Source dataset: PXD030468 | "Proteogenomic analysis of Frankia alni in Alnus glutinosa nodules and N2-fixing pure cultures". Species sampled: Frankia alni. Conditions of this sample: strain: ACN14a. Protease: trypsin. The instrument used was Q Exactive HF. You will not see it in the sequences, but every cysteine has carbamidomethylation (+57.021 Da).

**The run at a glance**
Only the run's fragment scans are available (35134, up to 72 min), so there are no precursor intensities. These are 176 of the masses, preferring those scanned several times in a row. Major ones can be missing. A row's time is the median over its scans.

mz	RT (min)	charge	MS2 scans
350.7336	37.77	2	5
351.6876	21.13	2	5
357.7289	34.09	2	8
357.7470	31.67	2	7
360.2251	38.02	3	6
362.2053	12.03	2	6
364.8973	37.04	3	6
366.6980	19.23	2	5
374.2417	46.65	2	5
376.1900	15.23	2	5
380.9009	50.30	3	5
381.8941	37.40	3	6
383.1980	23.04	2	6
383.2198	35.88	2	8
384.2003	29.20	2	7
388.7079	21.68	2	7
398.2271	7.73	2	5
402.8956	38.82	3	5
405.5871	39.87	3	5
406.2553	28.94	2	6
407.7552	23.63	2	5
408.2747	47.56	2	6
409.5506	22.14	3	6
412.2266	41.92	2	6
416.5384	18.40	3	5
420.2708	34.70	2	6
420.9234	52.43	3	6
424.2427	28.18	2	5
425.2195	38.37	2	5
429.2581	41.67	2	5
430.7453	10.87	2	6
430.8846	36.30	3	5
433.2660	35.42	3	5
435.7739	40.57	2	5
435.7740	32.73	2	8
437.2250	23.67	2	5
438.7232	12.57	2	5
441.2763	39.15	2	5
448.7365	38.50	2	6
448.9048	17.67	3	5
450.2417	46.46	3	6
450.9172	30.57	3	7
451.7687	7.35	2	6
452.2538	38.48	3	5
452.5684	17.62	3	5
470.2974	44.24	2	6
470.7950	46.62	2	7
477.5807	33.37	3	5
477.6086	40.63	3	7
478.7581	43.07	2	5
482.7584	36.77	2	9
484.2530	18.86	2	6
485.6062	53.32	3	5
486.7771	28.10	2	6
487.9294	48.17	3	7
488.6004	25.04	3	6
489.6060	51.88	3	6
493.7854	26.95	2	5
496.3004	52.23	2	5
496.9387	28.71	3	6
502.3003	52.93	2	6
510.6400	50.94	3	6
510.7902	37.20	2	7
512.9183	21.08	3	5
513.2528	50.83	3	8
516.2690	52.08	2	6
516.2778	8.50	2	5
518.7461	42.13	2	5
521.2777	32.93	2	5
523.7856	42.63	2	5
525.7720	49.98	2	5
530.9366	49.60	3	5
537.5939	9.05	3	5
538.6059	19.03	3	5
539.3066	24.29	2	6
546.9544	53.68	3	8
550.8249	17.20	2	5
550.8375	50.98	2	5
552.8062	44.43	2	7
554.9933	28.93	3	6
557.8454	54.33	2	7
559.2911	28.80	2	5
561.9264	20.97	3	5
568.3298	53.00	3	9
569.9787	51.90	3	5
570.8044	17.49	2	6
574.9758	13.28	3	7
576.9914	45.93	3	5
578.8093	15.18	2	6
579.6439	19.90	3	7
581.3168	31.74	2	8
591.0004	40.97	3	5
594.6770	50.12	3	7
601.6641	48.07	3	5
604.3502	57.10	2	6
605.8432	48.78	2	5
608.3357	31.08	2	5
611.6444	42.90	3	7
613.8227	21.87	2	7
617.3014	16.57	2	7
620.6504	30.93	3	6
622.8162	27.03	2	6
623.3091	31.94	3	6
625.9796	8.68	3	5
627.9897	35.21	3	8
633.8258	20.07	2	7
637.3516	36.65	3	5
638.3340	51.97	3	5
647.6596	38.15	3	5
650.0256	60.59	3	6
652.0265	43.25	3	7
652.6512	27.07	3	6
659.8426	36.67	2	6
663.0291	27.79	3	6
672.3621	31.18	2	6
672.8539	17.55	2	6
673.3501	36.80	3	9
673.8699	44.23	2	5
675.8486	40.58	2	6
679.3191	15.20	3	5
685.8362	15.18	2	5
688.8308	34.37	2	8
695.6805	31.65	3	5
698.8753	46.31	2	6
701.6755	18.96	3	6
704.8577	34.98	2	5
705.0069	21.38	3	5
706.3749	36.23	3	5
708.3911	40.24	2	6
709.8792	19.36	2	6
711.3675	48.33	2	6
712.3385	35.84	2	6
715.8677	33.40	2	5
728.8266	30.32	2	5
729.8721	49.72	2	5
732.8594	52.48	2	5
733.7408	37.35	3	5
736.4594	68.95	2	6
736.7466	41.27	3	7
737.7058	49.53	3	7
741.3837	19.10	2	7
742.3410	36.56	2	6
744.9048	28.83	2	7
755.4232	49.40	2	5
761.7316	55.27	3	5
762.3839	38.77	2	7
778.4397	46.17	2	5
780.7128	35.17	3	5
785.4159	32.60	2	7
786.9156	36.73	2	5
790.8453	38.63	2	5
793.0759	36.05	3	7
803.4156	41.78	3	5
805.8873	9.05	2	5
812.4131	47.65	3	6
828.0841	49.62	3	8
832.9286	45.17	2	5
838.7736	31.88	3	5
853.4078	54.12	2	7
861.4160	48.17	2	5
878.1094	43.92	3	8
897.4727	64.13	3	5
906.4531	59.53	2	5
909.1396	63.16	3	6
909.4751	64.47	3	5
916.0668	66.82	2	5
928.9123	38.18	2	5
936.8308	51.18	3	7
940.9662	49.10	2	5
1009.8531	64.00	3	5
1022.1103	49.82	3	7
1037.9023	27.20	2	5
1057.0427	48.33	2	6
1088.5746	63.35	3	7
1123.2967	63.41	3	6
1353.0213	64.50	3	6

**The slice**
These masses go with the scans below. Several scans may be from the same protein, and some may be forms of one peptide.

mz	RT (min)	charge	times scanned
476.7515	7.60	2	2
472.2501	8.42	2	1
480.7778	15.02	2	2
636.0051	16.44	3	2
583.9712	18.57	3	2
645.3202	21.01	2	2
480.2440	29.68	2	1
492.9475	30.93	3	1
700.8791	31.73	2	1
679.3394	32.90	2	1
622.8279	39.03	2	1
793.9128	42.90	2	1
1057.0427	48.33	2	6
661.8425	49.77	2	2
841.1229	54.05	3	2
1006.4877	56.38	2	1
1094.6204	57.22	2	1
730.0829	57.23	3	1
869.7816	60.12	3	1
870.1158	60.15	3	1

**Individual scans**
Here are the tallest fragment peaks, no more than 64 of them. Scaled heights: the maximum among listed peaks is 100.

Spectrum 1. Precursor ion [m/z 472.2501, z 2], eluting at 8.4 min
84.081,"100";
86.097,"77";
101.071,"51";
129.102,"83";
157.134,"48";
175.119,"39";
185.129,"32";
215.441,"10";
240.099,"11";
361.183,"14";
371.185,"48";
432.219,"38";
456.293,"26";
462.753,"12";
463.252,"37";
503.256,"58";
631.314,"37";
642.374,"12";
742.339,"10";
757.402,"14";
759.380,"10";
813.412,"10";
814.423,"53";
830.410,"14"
Assignment: LAQQAAADR
Confidence: 0.99
From: ATP synthase subunit delta (atpH, Q0RDB1)
Explained peaks: y1 = 175.119 | y3 = 361.183 | y4 = 432.219 | y5 = 503.256 | y6 = 631.314 | y7 = 759.380 | y8 = 830.410 | b2 = 185.129 | y7-H2O(2+) = 371.185 | a2 = 157.134 | immonium L/I = 86.097 | immonium Q = 101.071

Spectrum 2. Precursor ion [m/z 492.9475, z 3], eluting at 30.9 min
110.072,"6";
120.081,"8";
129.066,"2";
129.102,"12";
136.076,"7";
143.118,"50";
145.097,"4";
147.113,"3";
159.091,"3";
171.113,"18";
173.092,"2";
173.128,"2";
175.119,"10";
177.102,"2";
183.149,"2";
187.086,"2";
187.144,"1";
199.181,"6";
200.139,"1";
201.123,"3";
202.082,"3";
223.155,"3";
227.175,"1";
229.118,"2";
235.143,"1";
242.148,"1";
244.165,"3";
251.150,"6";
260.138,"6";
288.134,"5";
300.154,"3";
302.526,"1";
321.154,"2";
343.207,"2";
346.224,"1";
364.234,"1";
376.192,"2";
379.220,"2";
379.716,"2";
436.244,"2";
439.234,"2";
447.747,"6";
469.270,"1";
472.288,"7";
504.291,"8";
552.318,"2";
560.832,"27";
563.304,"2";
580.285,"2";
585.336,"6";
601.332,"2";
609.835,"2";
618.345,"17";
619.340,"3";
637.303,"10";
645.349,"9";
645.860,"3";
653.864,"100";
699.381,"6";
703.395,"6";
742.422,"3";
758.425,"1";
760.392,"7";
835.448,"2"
Assignment: AVADLLHREPTVR
Confidence: 0.99
From: ATP synthase subunit delta (atpH, Q0RDB1)
Explained peaks: y1 = 175.119 | y4 = 472.288 | y5 = 601.332 | y6(2+) = 379.220 | y7(2+) = 447.747 | y8(2+) = 504.291 | y9(2+) = 560.832 | y10(2+) = 618.345 | y11(2+) = 653.864 | y11(3+) = 436.244 | y12(2+) = 703.395 | y12(3+) = 469.270 | b2 = 171.113 | b3 = 242.148 | y7-NH3(2+) = 439.234 | y9-NH3(2+) = 552.318 | y10-NH3(2+) = 609.835 | y11-NH3(2+) = 645.349 | a2 = 143.118 | TV-CO internal = 173.128 | LL-CO internal = 199.181 | TV internal = 201.123 | LH-CO internal = 223.155 | LL internal = 227.175 | DL internal = 229.118 | LH internal = 251.150 | ADL internal = 300.154 | LLH internal = 364.234 | immonium H = 110.072

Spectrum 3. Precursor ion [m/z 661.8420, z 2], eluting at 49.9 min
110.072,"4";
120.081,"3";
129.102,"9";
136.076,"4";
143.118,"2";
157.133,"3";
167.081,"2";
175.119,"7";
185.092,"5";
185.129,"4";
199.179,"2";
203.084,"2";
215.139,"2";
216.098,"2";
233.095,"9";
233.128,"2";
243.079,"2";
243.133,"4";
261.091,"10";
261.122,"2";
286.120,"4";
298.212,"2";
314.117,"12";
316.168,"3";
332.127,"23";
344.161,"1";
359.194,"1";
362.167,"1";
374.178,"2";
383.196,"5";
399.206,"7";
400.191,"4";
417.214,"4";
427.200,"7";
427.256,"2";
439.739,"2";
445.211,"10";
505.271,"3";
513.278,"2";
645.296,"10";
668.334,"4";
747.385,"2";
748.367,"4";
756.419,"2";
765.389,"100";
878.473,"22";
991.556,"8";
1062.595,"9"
Assignment: EMALLPYTASAR
Confidence: 0.99
From: Small ribosomal subunit protein bS18B (rpsR2, Q0RAR6)
Explained peaks: y1 = 175.119 | y5 = 505.271 | y6 = 668.334 | y7 = 765.389 | y7(2+) = 383.196 | y8 = 878.473 | y8(2+) = 439.739 | y9 = 991.556 | y10 = 1062.595 | b2 = 261.091 | b3 = 332.127 | b4 = 445.211 | y7-H2O = 747.385 | y7-NH3 = 748.367 | b2-H2O = 243.079 | b3-H2O = 314.117 | b4-H2O = 427.200 | a2 = 233.095 | a4 = 417.214 | AL-CO internal = 157.133 | AL internal = 185.129 | MA internal = 203.084 | PY-CO internal = 233.128 | PY internal = 261.122 | ALL internal = 298.212 | MAL internal = 316.168 | immonium Y = 136.076

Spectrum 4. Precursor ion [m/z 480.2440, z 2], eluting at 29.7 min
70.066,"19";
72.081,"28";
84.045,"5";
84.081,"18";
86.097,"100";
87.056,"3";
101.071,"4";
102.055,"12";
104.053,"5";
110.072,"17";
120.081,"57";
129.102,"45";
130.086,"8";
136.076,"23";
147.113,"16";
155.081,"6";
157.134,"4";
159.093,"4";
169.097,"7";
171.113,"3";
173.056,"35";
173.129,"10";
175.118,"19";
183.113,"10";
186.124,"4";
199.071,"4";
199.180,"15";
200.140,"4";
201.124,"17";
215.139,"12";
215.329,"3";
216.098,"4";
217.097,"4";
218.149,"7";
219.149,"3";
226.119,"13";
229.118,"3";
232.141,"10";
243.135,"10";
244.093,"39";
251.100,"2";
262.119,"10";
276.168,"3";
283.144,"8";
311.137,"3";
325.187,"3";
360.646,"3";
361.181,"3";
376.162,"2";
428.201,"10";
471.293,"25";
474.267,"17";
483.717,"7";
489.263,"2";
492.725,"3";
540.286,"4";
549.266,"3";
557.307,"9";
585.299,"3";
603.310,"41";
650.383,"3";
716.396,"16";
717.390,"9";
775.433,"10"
Assignment: DGAIEIEGR
Confidence: 0.99
From: Translation initiation factor IF-1 (infA, Q0RRP8)
Explained peaks: y1 = 175.118 | y2 = 232.141 | y3 = 361.181 | y4 = 474.267 | y5 = 603.310 | y6 = 716.396 | b2 = 173.056 | b3 = 244.093 | y5-H2O = 585.299 | a3 = 216.098 | immonium E-H2O = 84.045 | immonium L/I = 86.097 | immonium E = 102.055

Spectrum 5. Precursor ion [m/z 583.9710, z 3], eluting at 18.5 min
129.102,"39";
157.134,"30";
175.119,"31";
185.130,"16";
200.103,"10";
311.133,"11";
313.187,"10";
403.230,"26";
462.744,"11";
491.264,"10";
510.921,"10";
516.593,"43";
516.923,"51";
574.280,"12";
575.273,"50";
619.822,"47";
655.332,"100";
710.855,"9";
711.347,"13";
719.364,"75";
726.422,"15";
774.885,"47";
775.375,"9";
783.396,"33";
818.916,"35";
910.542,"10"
Assignment: LAQQAAADRIHGDVER
Confidence: 0.99
From: ATP synthase subunit delta (atpH, Q0RDB1)
Explained peaks: y1 = 175.119 | y3 = 403.230 | y5 = 575.273 | y8(2+) = 491.264 | y11(2+) = 619.822 | y12(2+) = 655.332 | y13(2+) = 719.364 | y14(2+) = 783.396 | y15(2+) = 818.916 | b2 = 185.130 | b3 = 313.187 | y13-NH3(2+) = 710.855 | y14-NH3(2+) = 774.885 | a2 = 157.134 | AQ internal = 200.103

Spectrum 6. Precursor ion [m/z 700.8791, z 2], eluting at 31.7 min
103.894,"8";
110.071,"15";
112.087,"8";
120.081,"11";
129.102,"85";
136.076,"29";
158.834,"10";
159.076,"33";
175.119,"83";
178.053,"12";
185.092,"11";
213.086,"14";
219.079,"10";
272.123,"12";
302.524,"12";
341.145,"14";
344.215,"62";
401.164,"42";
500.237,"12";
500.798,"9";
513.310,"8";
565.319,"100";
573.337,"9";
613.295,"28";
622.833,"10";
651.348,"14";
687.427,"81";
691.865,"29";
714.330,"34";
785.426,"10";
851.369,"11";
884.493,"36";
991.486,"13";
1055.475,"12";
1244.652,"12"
Assignment: VGDEVVDGSVLRR
Confidence: 0.95
From: ATP synthase subunit delta (atpH, Q0RDB1)
Explained peaks: y1 = 175.119 | y6 = 687.427 | y6(2+) = 344.215 | y9(2+) = 500.798 | y10(2+) = 565.319 | y11 = 1244.652 | y11(2+) = 622.833 | y12(2+) = 651.348 | b3 = 272.123 | b4 = 401.164 | b5 = 500.237 | b7 = 714.330 | y7-NH3 = 785.426 | y8-NH3 = 884.493 | a2 = 129.102 | precursor-H2O(2+) = 691.865 | immonium R-NH3 = 112.087

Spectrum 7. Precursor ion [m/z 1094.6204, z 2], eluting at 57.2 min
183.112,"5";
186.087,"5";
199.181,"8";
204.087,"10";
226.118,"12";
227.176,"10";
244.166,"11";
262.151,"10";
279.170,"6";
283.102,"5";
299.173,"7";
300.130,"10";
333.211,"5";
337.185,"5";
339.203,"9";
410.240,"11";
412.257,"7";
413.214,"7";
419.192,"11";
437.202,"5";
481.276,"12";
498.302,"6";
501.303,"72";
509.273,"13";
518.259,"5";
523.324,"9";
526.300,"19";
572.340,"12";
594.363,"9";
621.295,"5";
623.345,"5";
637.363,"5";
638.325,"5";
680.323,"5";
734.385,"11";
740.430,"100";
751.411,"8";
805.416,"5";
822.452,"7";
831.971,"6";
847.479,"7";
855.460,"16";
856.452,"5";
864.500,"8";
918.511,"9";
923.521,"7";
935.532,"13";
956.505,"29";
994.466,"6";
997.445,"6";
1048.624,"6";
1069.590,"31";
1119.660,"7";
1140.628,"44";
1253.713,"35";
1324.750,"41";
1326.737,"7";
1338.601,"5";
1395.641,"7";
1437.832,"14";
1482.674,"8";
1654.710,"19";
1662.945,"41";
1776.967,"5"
Assignment: ILGQNPQLALALTDPAAPASVK
Confidence: 0.99
From: ATP synthase subunit delta (atpH, Q0RDB1)
Explained peaks: y3 = 333.211 | y5 = 501.303 | y6 = 572.340 | y8 = 740.430 | y9 = 855.460 | y10 = 956.505 | y11 = 1069.590 | y12 = 1140.628 | y13 = 1253.713 | y14 = 1324.750 | y15 = 1437.832 | y17 = 1662.945 | y17(2+) = 831.971 | b2 = 227.176 | b4 = 412.257 | b5 = 526.300 | b7 = 751.411 | b8 = 864.500 | b9 = 935.532 | b10 = 1048.624 | b11 = 1119.660 | b5-NH3 = 509.273 | b7-NH3 = 734.385 | b9-NH3 = 918.511 | a2 = 199.181 | a5 = 498.302 | GQ internal = 186.087 | PQ internal = 226.118 | LGQ internal = 299.173 | GQN internal = 300.130 | PAAP internal = 337.185 | PQL internal = 339.203 | PQLA internal = 410.240 | LGQN internal = 413.214 | PQLAL internal = 523.324 | PQLALA internal = 594.363

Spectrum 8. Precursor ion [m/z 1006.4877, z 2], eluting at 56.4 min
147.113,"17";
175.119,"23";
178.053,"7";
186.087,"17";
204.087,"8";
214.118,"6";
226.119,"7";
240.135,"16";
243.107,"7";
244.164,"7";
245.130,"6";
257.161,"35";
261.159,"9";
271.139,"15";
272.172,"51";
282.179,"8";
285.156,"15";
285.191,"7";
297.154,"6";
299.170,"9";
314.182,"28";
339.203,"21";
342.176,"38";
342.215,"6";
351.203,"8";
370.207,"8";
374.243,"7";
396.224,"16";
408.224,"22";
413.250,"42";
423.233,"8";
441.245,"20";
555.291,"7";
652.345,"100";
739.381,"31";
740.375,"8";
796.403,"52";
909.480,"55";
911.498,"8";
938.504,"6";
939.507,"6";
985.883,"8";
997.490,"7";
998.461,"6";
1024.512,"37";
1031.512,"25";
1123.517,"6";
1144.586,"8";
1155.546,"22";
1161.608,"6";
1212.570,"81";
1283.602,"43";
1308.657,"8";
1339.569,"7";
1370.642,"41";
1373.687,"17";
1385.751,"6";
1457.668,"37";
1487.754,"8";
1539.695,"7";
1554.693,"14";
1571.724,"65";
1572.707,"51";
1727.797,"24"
Assignment: AGGVGVNSSAGMDLGSPFGGFK
Confidence: 0.90
From: Acetaldehyde dehydrogenase (aldH, Q0RKD9)
Explained peaks: y1 = 147.113 | y3 = 351.203 | y4 = 408.224 | y6 = 652.345 | y7 = 739.381 | y8 = 796.403 | y9 = 909.480 | y10 = 1024.512 | y11 = 1155.546 | y12 = 1212.570 | y13 = 1283.602 | y14 = 1370.642 | y16 = 1571.724 | y18 = 1727.797 | b3 = 186.087 | b4 = 285.156 | b5 = 342.176 | b6 = 441.245 | b7 = 555.291 | b17 = 1457.668 | y16-NH3 = 1554.693 | b6-H2O = 423.233 | a4 = 257.161 | a5 = 314.182 | a6 = 413.250 | VN internal = 214.118 | PF internal = 245.130 | GVN internal = 271.139 | VGVN internal = 370.207

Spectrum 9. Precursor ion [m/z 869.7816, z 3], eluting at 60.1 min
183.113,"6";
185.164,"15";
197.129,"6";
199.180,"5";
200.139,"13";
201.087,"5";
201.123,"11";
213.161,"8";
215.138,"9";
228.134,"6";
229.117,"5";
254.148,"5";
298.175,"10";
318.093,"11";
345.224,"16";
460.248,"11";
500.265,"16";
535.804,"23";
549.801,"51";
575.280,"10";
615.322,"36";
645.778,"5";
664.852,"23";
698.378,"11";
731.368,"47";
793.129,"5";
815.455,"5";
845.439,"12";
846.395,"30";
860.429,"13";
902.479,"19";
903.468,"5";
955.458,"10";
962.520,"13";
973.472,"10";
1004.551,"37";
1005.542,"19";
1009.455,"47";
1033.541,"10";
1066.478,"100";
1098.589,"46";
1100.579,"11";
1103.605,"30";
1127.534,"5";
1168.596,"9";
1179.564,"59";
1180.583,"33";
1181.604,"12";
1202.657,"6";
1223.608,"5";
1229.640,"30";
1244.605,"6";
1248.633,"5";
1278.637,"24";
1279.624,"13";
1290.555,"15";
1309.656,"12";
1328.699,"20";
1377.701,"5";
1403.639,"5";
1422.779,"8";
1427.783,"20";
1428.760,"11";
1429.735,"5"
Assignment: VAREEIFGPVMVVIGYDGVDDAVR as its M+1 isotope
Confidence: 0.99
From: Acetaldehyde dehydrogenase (aldH, Q0RKD9)
Explained peaks: y3 = 345.224 | y4 = 460.248 | y5 = 575.280 | y7 = 731.368 | y8 = 846.395 | y9 = 1009.455 | y10 = 1066.478 | y11 = 1179.564 | y12 = 1278.637 | y13 = 1377.701 | b6 = 698.378 | b7 = 845.439 | b8 = 902.479 | b9(2+) = 500.265 | b10 = 1098.589 | b10(2+) = 549.801 | b11 = 1229.640 | b11(2+) = 615.322 | b12 = 1328.699 | b12(2+) = 664.852 | b13 = 1427.783 | VI-CO internal = 185.164 | PV internal = 197.129 | VI internal = 213.161 | GPV internal = 254.148

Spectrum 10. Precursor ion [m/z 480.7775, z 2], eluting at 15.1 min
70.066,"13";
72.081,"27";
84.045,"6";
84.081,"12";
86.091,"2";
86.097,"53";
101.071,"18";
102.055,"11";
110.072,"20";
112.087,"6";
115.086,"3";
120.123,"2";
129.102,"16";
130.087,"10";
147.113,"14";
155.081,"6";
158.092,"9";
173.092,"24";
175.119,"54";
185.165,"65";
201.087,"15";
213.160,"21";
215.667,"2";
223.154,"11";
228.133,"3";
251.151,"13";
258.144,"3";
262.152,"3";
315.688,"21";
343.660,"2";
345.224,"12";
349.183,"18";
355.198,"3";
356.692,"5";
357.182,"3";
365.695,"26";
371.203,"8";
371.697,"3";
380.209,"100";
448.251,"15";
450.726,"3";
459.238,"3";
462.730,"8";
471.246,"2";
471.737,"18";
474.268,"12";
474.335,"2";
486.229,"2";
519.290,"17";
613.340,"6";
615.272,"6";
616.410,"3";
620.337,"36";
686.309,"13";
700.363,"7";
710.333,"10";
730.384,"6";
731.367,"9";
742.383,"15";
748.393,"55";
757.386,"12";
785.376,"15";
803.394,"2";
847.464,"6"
Assignment: IVQTAVSSR
Confidence: 0.99
From: ATP synthase subunit delta (atpH, Q0RDB1)
Explained peaks: y1 = 175.119 | y2 = 262.152 | y3 = 349.183 | y4 = 448.251 | y5 = 519.290 | y6 = 620.337 | y7 = 748.393 | y8 = 847.464 | b2 = 213.160 | y1-NH3 = 158.092 | y7-H2O = 730.384 | y7-NH3 = 731.367 | y7-H2O(2+) = 365.695 | a2 = 185.165 | TA-H2O internal = 155.081 | TA internal = 173.092 | VQ internal = 228.133 | AVS internal = 258.144 | immonium V = 72.081 | immonium Q-NH3 = 84.045 | immonium L/I = 86.097 | immonium Q = 101.071 | immonium R-NH3 = 112.087

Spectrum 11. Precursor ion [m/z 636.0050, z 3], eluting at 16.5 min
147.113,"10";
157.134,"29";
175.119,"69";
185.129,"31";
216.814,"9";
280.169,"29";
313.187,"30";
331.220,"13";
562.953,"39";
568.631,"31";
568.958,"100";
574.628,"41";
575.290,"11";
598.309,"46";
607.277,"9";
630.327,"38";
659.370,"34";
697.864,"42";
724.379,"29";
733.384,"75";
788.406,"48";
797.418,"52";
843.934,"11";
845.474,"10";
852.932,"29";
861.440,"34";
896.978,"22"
Against scan 5, this peptide measures about 156.10 Da heavier. Recurring here: scan 5's b2, b3 and y1. Shifted by that mass, divided by the ion's charge: that scan's y11(2+) to 697.864 (y12(2+) here), y12(2+) to 733.384 (y13(2+) here), y13(2+) to 797.418 (y14(2+) here), y14(2+) to 861.440 (y15(2+) here).
Assignment: LAQQAAADRIHGDVERR
Confidence: 0.99
From: ATP synthase subunit delta (atpH, Q0RDB1)
Explained peaks: y1 = 175.119 | y2 = 331.220 | y4(2+) = 280.169 | y12(2+) = 697.864 | y13(2+) = 733.384 | y14(2+) = 797.418 | y15(2+) = 861.440 | y15(3+) = 574.628 | y16(3+) = 598.309 | b2 = 185.129 | b3 = 313.187 | b15(2+) = 788.406 | y13-H2O(2+) = 724.379 | y15-NH3(2+) = 852.932 | a2 = 157.134 | precursor-NH3(3+) = 630.327

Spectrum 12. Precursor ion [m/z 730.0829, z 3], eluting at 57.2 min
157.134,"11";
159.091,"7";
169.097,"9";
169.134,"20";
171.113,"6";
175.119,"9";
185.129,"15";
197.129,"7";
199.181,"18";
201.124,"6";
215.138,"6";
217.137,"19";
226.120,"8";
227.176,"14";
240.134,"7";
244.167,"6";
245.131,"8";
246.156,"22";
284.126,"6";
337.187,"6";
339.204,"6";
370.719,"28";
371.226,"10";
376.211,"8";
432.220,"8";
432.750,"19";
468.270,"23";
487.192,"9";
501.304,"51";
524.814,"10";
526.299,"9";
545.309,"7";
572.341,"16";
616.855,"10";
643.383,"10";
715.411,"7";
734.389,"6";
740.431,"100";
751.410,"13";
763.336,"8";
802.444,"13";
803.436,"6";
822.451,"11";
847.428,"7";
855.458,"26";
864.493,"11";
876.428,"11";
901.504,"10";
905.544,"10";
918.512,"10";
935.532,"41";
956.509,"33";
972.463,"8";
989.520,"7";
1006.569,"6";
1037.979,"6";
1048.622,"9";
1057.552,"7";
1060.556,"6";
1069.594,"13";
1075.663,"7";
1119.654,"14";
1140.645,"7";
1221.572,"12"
Same neutral mass as scan 7, in a different charge state and at about the same time. Shared peaks include scan 7's b10, b11, y5, y6, y8, y9, y10 and y11.
Assignment: ILGQNPQLALALTDPAAPASVK
Confidence: 0.99
From: ATP synthase subunit delta (atpH, Q0RDB1)
Explained peaks: y5 = 501.304 | y6 = 572.341 | y7 = 643.383 | y8 = 740.431 | y8(2+) = 370.719 | y9 = 855.458 | y10 = 956.509 | y11 = 1069.594 | b2 = 227.176 | b5 = 526.299 | b7 = 751.410 | b8 = 864.493 | b9 = 935.532 | b10 = 1048.622 | b11 = 1119.654 | b7-NH3 = 734.389 | b9-NH3 = 918.512 | a2 = 199.181 | LA-CO internal = 157.134 | PA internal = 169.097 | LG internal = 171.113 | LA internal = 185.129 | LT-H2O internal = 197.129 | LT internal = 215.138 | PQ internal = 226.120 | PAA internal = 240.134 | DPA internal = 284.126 | PAAP internal = 337.187 | PQL internal = 339.204
Further peaks fit a co-eluting peptide: IMEIDDHIGCAMSGLIADAR (3+, m/z 730.01): y1 = 175.119 | b2 = 245.131 | y2 = 246.156 | y4 = 432.220 | y5 = 545.309 | y7 = 715.411 | y8 = 802.444 | y12 = 1221.572

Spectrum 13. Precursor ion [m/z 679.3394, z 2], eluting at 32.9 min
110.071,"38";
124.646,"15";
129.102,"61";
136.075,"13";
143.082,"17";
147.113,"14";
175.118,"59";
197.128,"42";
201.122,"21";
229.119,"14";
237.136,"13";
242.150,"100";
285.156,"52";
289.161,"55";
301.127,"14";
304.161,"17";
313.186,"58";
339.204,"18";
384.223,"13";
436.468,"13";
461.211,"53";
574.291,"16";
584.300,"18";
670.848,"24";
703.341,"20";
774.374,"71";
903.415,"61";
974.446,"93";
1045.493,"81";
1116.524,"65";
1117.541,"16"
Assignment: AAVAAAEAELGDGGR
Confidence: 0.99
From: Phosphoglucosamine mutase (glmM, Q0RRN7)
Explained peaks: y1 = 175.118 | y3 = 289.161 | y5 = 461.211 | y6 = 574.291 | y7 = 703.341 | y8 = 774.374 | y9 = 903.415 | y10 = 974.446 | y11 = 1045.493 | y12 = 1116.524 | b2 = 143.082 | b3 = 242.150 | b4 = 313.186 | b5 = 384.223 | b7 = 584.300

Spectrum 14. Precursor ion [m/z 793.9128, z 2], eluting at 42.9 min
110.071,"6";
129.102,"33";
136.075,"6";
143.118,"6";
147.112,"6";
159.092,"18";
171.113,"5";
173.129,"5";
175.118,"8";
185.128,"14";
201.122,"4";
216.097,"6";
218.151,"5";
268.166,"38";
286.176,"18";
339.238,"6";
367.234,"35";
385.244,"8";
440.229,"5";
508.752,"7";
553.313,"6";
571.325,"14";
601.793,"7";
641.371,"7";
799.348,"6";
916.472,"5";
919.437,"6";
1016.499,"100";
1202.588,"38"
Assignment: ALTVWPGTGSQAAEKA
Confidence: 0.90
From: CSD domain-containing protein (FRAAL4246, Q0RHY5)
Explained peaks: y2 = 218.151 | y10 = 919.437 | y11 = 1016.499 | y11(2+) = 508.752 | y12 = 1202.588 | y12(2+) = 601.793 | b2 = 185.128 | b3 = 286.176 | b4 = 385.244 | b5 = 571.325 | y2-NH3 = 201.122 | b3-H2O = 268.166 | b4-H2O = 367.234 | b5-H2O = 553.313 | SQ internal = 216.097 | VWPG internal = 440.229 | immonium W = 159.092

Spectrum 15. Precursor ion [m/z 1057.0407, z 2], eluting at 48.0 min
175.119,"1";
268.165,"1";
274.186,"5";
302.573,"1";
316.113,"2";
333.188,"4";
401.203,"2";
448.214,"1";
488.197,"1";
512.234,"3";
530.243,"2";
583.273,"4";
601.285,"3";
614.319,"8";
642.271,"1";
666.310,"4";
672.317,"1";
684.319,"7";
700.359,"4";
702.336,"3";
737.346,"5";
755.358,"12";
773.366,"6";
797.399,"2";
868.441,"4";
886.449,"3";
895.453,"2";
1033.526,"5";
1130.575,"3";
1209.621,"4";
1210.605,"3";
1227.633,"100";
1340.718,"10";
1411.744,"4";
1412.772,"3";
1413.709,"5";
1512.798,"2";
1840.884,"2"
Assignment: ATLDEATAIPPGAAVTSVDASR
Confidence: 0.99
From: ATP synthase subunit delta (atpH, Q0RDB1)
Explained peaks: y1 = 175.119 | y3 = 333.188 | y4 = 448.214 | y11 = 1033.526 | y12 = 1130.575 | y13 = 1227.633 | y13(2+) = 614.319 | y14 = 1340.718 | y15 = 1411.744 | y16 = 1512.798 | b4 = 401.203 | b5 = 530.243 | b6 = 601.285 | b7 = 702.336 | b8 = 773.366 | b9 = 886.449 | y13-H2O = 1209.621 | y13-NH3 = 1210.605 | b3-H2O = 268.165 | b5-H2O = 512.234 | b6-H2O = 583.273 | b7-H2O = 684.319 | b8-H2O = 755.358 | b9-H2O = 868.441 | DEA internal = 316.113

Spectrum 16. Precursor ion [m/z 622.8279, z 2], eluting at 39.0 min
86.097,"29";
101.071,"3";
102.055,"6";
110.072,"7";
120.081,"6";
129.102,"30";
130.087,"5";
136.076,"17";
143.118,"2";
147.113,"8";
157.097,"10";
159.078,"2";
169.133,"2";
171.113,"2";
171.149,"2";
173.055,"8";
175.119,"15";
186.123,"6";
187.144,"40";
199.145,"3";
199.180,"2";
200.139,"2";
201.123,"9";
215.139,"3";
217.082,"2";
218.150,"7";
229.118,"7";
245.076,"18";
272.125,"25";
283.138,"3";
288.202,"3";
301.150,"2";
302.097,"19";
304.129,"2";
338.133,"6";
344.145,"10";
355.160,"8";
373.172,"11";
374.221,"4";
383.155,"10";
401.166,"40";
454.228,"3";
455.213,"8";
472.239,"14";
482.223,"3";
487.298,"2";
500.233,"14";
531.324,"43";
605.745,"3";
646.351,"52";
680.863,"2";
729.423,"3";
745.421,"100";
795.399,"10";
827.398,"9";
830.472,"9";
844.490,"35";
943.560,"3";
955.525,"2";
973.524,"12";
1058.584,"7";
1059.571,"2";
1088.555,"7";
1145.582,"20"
Compared with scan 6, the neutral mass is about 156.10 Da lighter. Recurring here: scan 6's b3, b4, b5 and y1. Moved by the same mass: scan 6's y6 to 531.324 (y5 here), y11 to 1088.555 (y10 here).
Assignment: VGDEVVDGSVLR
Confidence: 0.99
From: ATP synthase subunit delta (atpH, Q0RDB1)
Explained peaks: y1 = 175.119 | y2 = 288.202 | y5 = 531.324 | y6 = 646.351 | y7 = 745.421 | y8 = 844.490 | y9 = 973.524 | y10 = 1088.555 | y11 = 1145.582 | b2 = 157.097 | b3 = 272.125 | b4 = 401.166 | b5 = 500.233 | y9-H2O = 955.525 | b4-H2O = 383.155 | b5-H2O = 482.223 | a2 = 129.102 | a4 = 373.172 | a5 = 472.239 | VV-CO internal = 171.149 | GD internal = 173.055 | VV internal = 199.145 | EV-CO internal = 201.123 | DE-CO internal = 217.082 | EV internal = 229.118 | DE internal = 245.076 | GDE internal = 302.097 | DEV internal = 344.145 | immonium L/I = 86.097 | immonium E = 102.055

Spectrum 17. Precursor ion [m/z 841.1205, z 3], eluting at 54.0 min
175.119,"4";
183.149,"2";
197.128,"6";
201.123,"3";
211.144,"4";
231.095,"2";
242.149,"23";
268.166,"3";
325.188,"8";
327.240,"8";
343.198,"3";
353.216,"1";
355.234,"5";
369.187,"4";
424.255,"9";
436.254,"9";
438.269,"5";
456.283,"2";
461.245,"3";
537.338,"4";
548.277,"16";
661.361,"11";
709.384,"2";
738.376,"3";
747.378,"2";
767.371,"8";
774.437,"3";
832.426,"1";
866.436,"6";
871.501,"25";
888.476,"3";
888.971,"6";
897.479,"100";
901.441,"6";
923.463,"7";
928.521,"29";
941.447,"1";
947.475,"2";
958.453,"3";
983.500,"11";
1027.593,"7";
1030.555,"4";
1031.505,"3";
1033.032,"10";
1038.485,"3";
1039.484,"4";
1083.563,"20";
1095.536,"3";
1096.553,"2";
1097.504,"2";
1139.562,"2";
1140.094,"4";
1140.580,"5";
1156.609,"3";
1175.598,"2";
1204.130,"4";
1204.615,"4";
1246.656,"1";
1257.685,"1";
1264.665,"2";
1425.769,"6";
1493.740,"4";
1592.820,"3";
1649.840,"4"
Assignment: IGALTVGDPRDPATEVGPLISSQAR as its M+1 isotope
Confidence: 0.99
From: Acetaldehyde dehydrogenase (aldH, Q0RKD9)
Explained peaks: y1 = 175.119 | y4 = 461.245 | y5 = 548.277 | y6 = 661.361 | y7 = 774.437 | y8 = 871.501 | y8(2+) = 436.254 | y9 = 928.521 | y10 = 1027.593 | y12 = 1257.685 | y14 = 1425.769 | y17(2+) = 897.479 | y19(2+) = 983.500 | y20(2+) = 1033.032 | y21(2+) = 1083.563 | y22(2+) = 1140.094 | y24(2+) = 1204.130 | b3 = 242.149 | b4 = 355.234 | b5 = 456.283 | b15 = 1493.740 | b15(2+) = 747.378 | b16 = 1592.820 | b17 = 1649.840 | b21(2+) = 1030.555 | y17-H2O(2+) = 888.476 | y17-NH3(2+) = 888.971 | b5-H2O = 438.269 | b6-H2O = 537.338 | b8-H2O = 709.384 | b12-NH3 = 1175.598 | b13-NH3 = 1246.656 | b15-H2O(2+) = 738.376 | a4 = 327.240 | PL-CO internal = 183.149 | TV internal = 201.123 | PL internal = 211.144 | TE internal = 231.095 | GPL internal = 268.166 | GALT internal = 343.198 | DPR internal = 369.187

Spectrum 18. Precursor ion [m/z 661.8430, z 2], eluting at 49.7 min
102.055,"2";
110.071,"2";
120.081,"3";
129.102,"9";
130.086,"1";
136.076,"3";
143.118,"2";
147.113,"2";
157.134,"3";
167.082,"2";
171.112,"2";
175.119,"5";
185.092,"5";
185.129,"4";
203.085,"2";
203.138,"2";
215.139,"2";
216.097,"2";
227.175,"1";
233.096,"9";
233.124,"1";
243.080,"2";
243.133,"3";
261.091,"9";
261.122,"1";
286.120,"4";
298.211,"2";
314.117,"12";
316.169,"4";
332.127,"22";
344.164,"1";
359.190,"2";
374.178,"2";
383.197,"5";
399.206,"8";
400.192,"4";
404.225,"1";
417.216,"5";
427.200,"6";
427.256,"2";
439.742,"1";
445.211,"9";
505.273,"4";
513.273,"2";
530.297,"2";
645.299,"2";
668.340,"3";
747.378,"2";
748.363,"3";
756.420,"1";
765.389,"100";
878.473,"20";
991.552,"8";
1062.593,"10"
The same precursor as scan 3 and at about the same time. The peaks in common include that scan's y5, y6, y7, y7(2+), y8, y8(2+), y9 and y10.
Assignment: EMALLPYTASAR
Confidence: 0.99
From: Small ribosomal subunit protein bS18B (rpsR2, Q0RAR6)
Explained peaks: y1 = 175.119 | y4 = 404.225 | y5 = 505.273 | y6 = 668.340 | y7 = 765.389 | y7(2+) = 383.197 | y8 = 878.473 | y8(2+) = 439.742 | y9 = 991.552 | y10 = 1062.593 | b2 = 261.091 | b3 = 332.127 | b4 = 445.211 | y7-H2O = 747.378 | y7-NH3 = 748.363 | b2-H2O = 243.080 | b3-H2O = 314.117 | b4-H2O = 427.200 | a1 = 102.055 | a2 = 233.096 | a4 = 417.216 | AL-CO internal = 157.134 | AL internal = 185.129 | MA internal = 203.085 | LL internal = 227.175 | PY internal = 261.122 | ALL internal = 298.211 | MAL internal = 316.169 | immonium Y = 136.076

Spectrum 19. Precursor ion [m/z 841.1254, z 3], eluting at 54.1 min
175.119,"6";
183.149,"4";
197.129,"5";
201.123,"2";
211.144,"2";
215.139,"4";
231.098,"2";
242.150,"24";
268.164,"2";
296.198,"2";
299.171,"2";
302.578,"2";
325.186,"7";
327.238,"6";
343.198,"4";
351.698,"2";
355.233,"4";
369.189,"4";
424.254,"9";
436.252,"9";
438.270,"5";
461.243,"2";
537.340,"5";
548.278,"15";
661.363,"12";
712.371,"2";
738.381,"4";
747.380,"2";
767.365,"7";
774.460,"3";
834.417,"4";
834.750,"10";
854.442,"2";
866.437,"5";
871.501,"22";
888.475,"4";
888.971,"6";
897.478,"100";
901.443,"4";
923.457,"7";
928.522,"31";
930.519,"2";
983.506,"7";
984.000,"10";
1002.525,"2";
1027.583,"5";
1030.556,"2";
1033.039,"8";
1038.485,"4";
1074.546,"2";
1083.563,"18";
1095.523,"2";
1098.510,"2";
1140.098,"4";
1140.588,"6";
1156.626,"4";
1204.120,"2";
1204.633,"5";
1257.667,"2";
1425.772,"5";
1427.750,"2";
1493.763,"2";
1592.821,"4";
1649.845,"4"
Assignment: IGALTVGDPRDPATEVGPLISSQAR as its M+1 isotope
Confidence: 0.99
From: Acetaldehyde dehydrogenase (aldH, Q0RKD9)
Explained peaks: y1 = 175.119 | y4 = 461.243 | y5 = 548.278 | y6 = 661.363 | y7 = 774.460 | y8 = 871.501 | y8(2+) = 436.252 | y9 = 928.522 | y10 = 1027.583 | y11 = 1156.626 | y12 = 1257.667 | y14 = 1425.772 | y17(2+) = 897.478 | y19(2+) = 983.506 | y20(2+) = 1033.039 | y21(2+) = 1083.563 | y22(2+) = 1140.098 | y24(2+) = 1204.120 | b3 = 242.150 | b4 = 355.233 | b15 = 1493.763 | b15(2+) = 747.380 | b16 = 1592.821 | b17 = 1649.845 | b21(2+) = 1030.556 | y17-H2O(2+) = 888.475 | y17-NH3(2+) = 888.971 | y21-H2O(2+) = 1074.546 | b5-H2O = 438.270 | b6-H2O = 537.340 | b15-H2O(2+) = 738.381 | a4 = 327.238 | PL-CO internal = 183.149 | LT-H2O internal = 197.129 | TV internal = 201.123 | PL internal = 211.144 | LT internal = 215.139 | TE internal = 231.098 | GPL internal = 268.164 | GALT internal = 343.198 | DPR internal = 369.189 | y19(2+) isotope = 984.000

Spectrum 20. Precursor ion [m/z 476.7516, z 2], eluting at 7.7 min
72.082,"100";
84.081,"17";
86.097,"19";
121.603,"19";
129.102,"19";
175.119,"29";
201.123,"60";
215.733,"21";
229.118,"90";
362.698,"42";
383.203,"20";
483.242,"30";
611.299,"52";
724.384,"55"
Assignment: VELQNGHR
Confidence: 0.98
From: Translation initiation factor IF-1 (infA, Q0RRP8)
Explained peaks: y1 = 175.119 | y4 = 483.242 | y5 = 611.299 | y6 = 724.384 | y6(2+) = 362.698 | b2 = 229.118 | a2 = 201.123 | immonium V = 72.082 | immonium L/I = 86.097

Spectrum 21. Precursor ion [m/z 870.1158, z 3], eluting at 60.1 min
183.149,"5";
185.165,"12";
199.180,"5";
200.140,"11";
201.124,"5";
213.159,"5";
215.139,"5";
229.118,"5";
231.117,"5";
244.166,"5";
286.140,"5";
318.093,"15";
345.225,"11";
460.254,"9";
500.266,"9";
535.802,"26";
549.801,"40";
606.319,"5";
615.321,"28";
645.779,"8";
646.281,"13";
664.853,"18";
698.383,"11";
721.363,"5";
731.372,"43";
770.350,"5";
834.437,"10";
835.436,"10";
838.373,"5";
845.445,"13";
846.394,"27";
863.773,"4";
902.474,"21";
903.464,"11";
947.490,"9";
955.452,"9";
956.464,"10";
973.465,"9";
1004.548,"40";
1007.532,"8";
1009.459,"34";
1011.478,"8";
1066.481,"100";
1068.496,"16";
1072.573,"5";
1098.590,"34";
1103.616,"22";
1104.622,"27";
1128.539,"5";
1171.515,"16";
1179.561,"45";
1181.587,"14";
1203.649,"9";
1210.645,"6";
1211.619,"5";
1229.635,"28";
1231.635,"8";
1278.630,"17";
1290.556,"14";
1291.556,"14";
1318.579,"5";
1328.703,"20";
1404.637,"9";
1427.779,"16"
Assignment: VAREEIFGPVMVVIGYDGVDDAVR as its M+2 isotope
Confidence: 0.99
From: Acetaldehyde dehydrogenase (aldH, Q0RKD9)
Explained peaks: y3 = 345.225 | y4 = 460.254 | y7 = 731.372 | y8 = 846.394 | y9 = 1009.459 | y10 = 1066.481 | y11 = 1179.561 | y12 = 1278.630 | b6 = 698.383 | b7 = 845.445 | b8 = 902.474 | b9(2+) = 500.266 | b10 = 1098.590 | b10(2+) = 549.801 | b11 = 1229.635 | b11(2+) = 615.321 | b12 = 1328.703 | b12(2+) = 664.853 | b13 = 1427.779 | b11-H2O = 1211.619 | b11-H2O(2+) = 606.319 | b19-H2O(2+) = 1007.532 | precursor-NH3(3+) = 863.773 | VI-CO internal = 185.165 | VI internal = 213.159 | VM internal = 231.117 | DAV internal = 286.140

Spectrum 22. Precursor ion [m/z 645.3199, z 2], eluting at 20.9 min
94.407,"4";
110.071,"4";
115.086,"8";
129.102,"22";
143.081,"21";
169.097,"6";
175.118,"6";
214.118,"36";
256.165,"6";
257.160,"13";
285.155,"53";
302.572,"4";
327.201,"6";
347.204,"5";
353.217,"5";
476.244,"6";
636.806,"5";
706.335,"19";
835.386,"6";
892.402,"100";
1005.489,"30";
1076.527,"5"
Assignment: AAAAIGETEEATR
Confidence: 0.99
From: DUF3151 domain-containing protein (FRAAL6659, Q0RBA4)
Explained peaks: y1 = 175.118 | y3 = 347.204 | y4 = 476.244 | y6 = 706.335 | y7 = 835.386 | y8 = 892.402 | y9 = 1005.489 | y10 = 1076.527 | b2 = 143.081 | b3 = 214.118 | b4 = 285.155 | a2 = 115.086 | a4 = 257.160 | precursor-NH3(2+) = 636.806 | AAI internal = 256.165 | AAAI internal = 327.201

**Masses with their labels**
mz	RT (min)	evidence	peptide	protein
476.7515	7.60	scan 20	VELQNGHR	infA
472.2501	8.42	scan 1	LAQQAAADR	atpH
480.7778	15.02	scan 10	IVQTAVSSR	atpH
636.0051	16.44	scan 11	LAQQAAADRIHGDVERR	atpH
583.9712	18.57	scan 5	LAQQAAADRIHGDVER	atpH
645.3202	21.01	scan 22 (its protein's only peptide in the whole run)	AAAAIGETEEATR	DUF3151 domain-containing protein (Q0RBA4) (rests on one peptide)
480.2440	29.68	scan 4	DGAIEIEGR	infA
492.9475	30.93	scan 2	AVADLLHREPTVR	atpH
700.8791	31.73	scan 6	VGDEVVDGSVLRR	atpH
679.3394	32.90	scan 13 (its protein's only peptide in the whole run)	AAVAAAEAELGDGGR	glmM (rests on one peptide)
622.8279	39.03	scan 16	VGDEVVDGSVLR	atpH
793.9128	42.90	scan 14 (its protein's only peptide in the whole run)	ALTVWPGTGSQAAEKA	CSD domain-containing protein (Q0RHY5) (rests on one peptide)
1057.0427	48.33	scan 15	ATLDEATAIPPGAAVTSVDASR	atpH
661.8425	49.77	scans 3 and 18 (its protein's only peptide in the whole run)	EMALLPYTASAR	rpsR2 (rests on one peptide)
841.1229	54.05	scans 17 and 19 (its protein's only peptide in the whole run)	IGALTVGDPRDPATEVGPLISSQAR as its M+1 isotope	aldH (rests on one peptide)
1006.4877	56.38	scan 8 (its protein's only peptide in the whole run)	AGGVGVNSSAGMDLGSPFGGFK	aldH (rests on one peptide)
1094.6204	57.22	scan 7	ILGQNPQLALALTDPAAPASVK	atpH
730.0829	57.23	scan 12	ILGQNPQLALALTDPAAPASVK	atpH
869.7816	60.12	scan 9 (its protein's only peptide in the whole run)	VAREEIFGPVMVVIGYDGVDDAVR as its M+1 isotope	aldH (rests on one peptide)
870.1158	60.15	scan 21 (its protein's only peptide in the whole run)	VAREEIFGPVMVVIGYDGVDDAVR as its M+2 isotope	aldH (rests on one peptide)

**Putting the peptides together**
- Scans 1, 2, 5, 6, 7, 10, 11, 12, 15 and 16: 9 peptides of ATP synthase subunit delta (atpH, Q0RDB1). These scans cover residues 14-35, 42-54, 86-94, 136-157, 176-192 and 255-267 of its 277 residues.
- Scans 4 and 20: 2 peptides of Translation initiation factor IF-1 (infA, Q0RRP8). These scans cover residues 5-13 and 25-32 of its 73 residues.
- Scans 8, 9, 17, 19 and 21: 3 peptides of Acetaldehyde dehydrogenase (aldH, Q0RKD9). These scans cover residues 287-311, 358-381 and 411-432 of its 459 residues.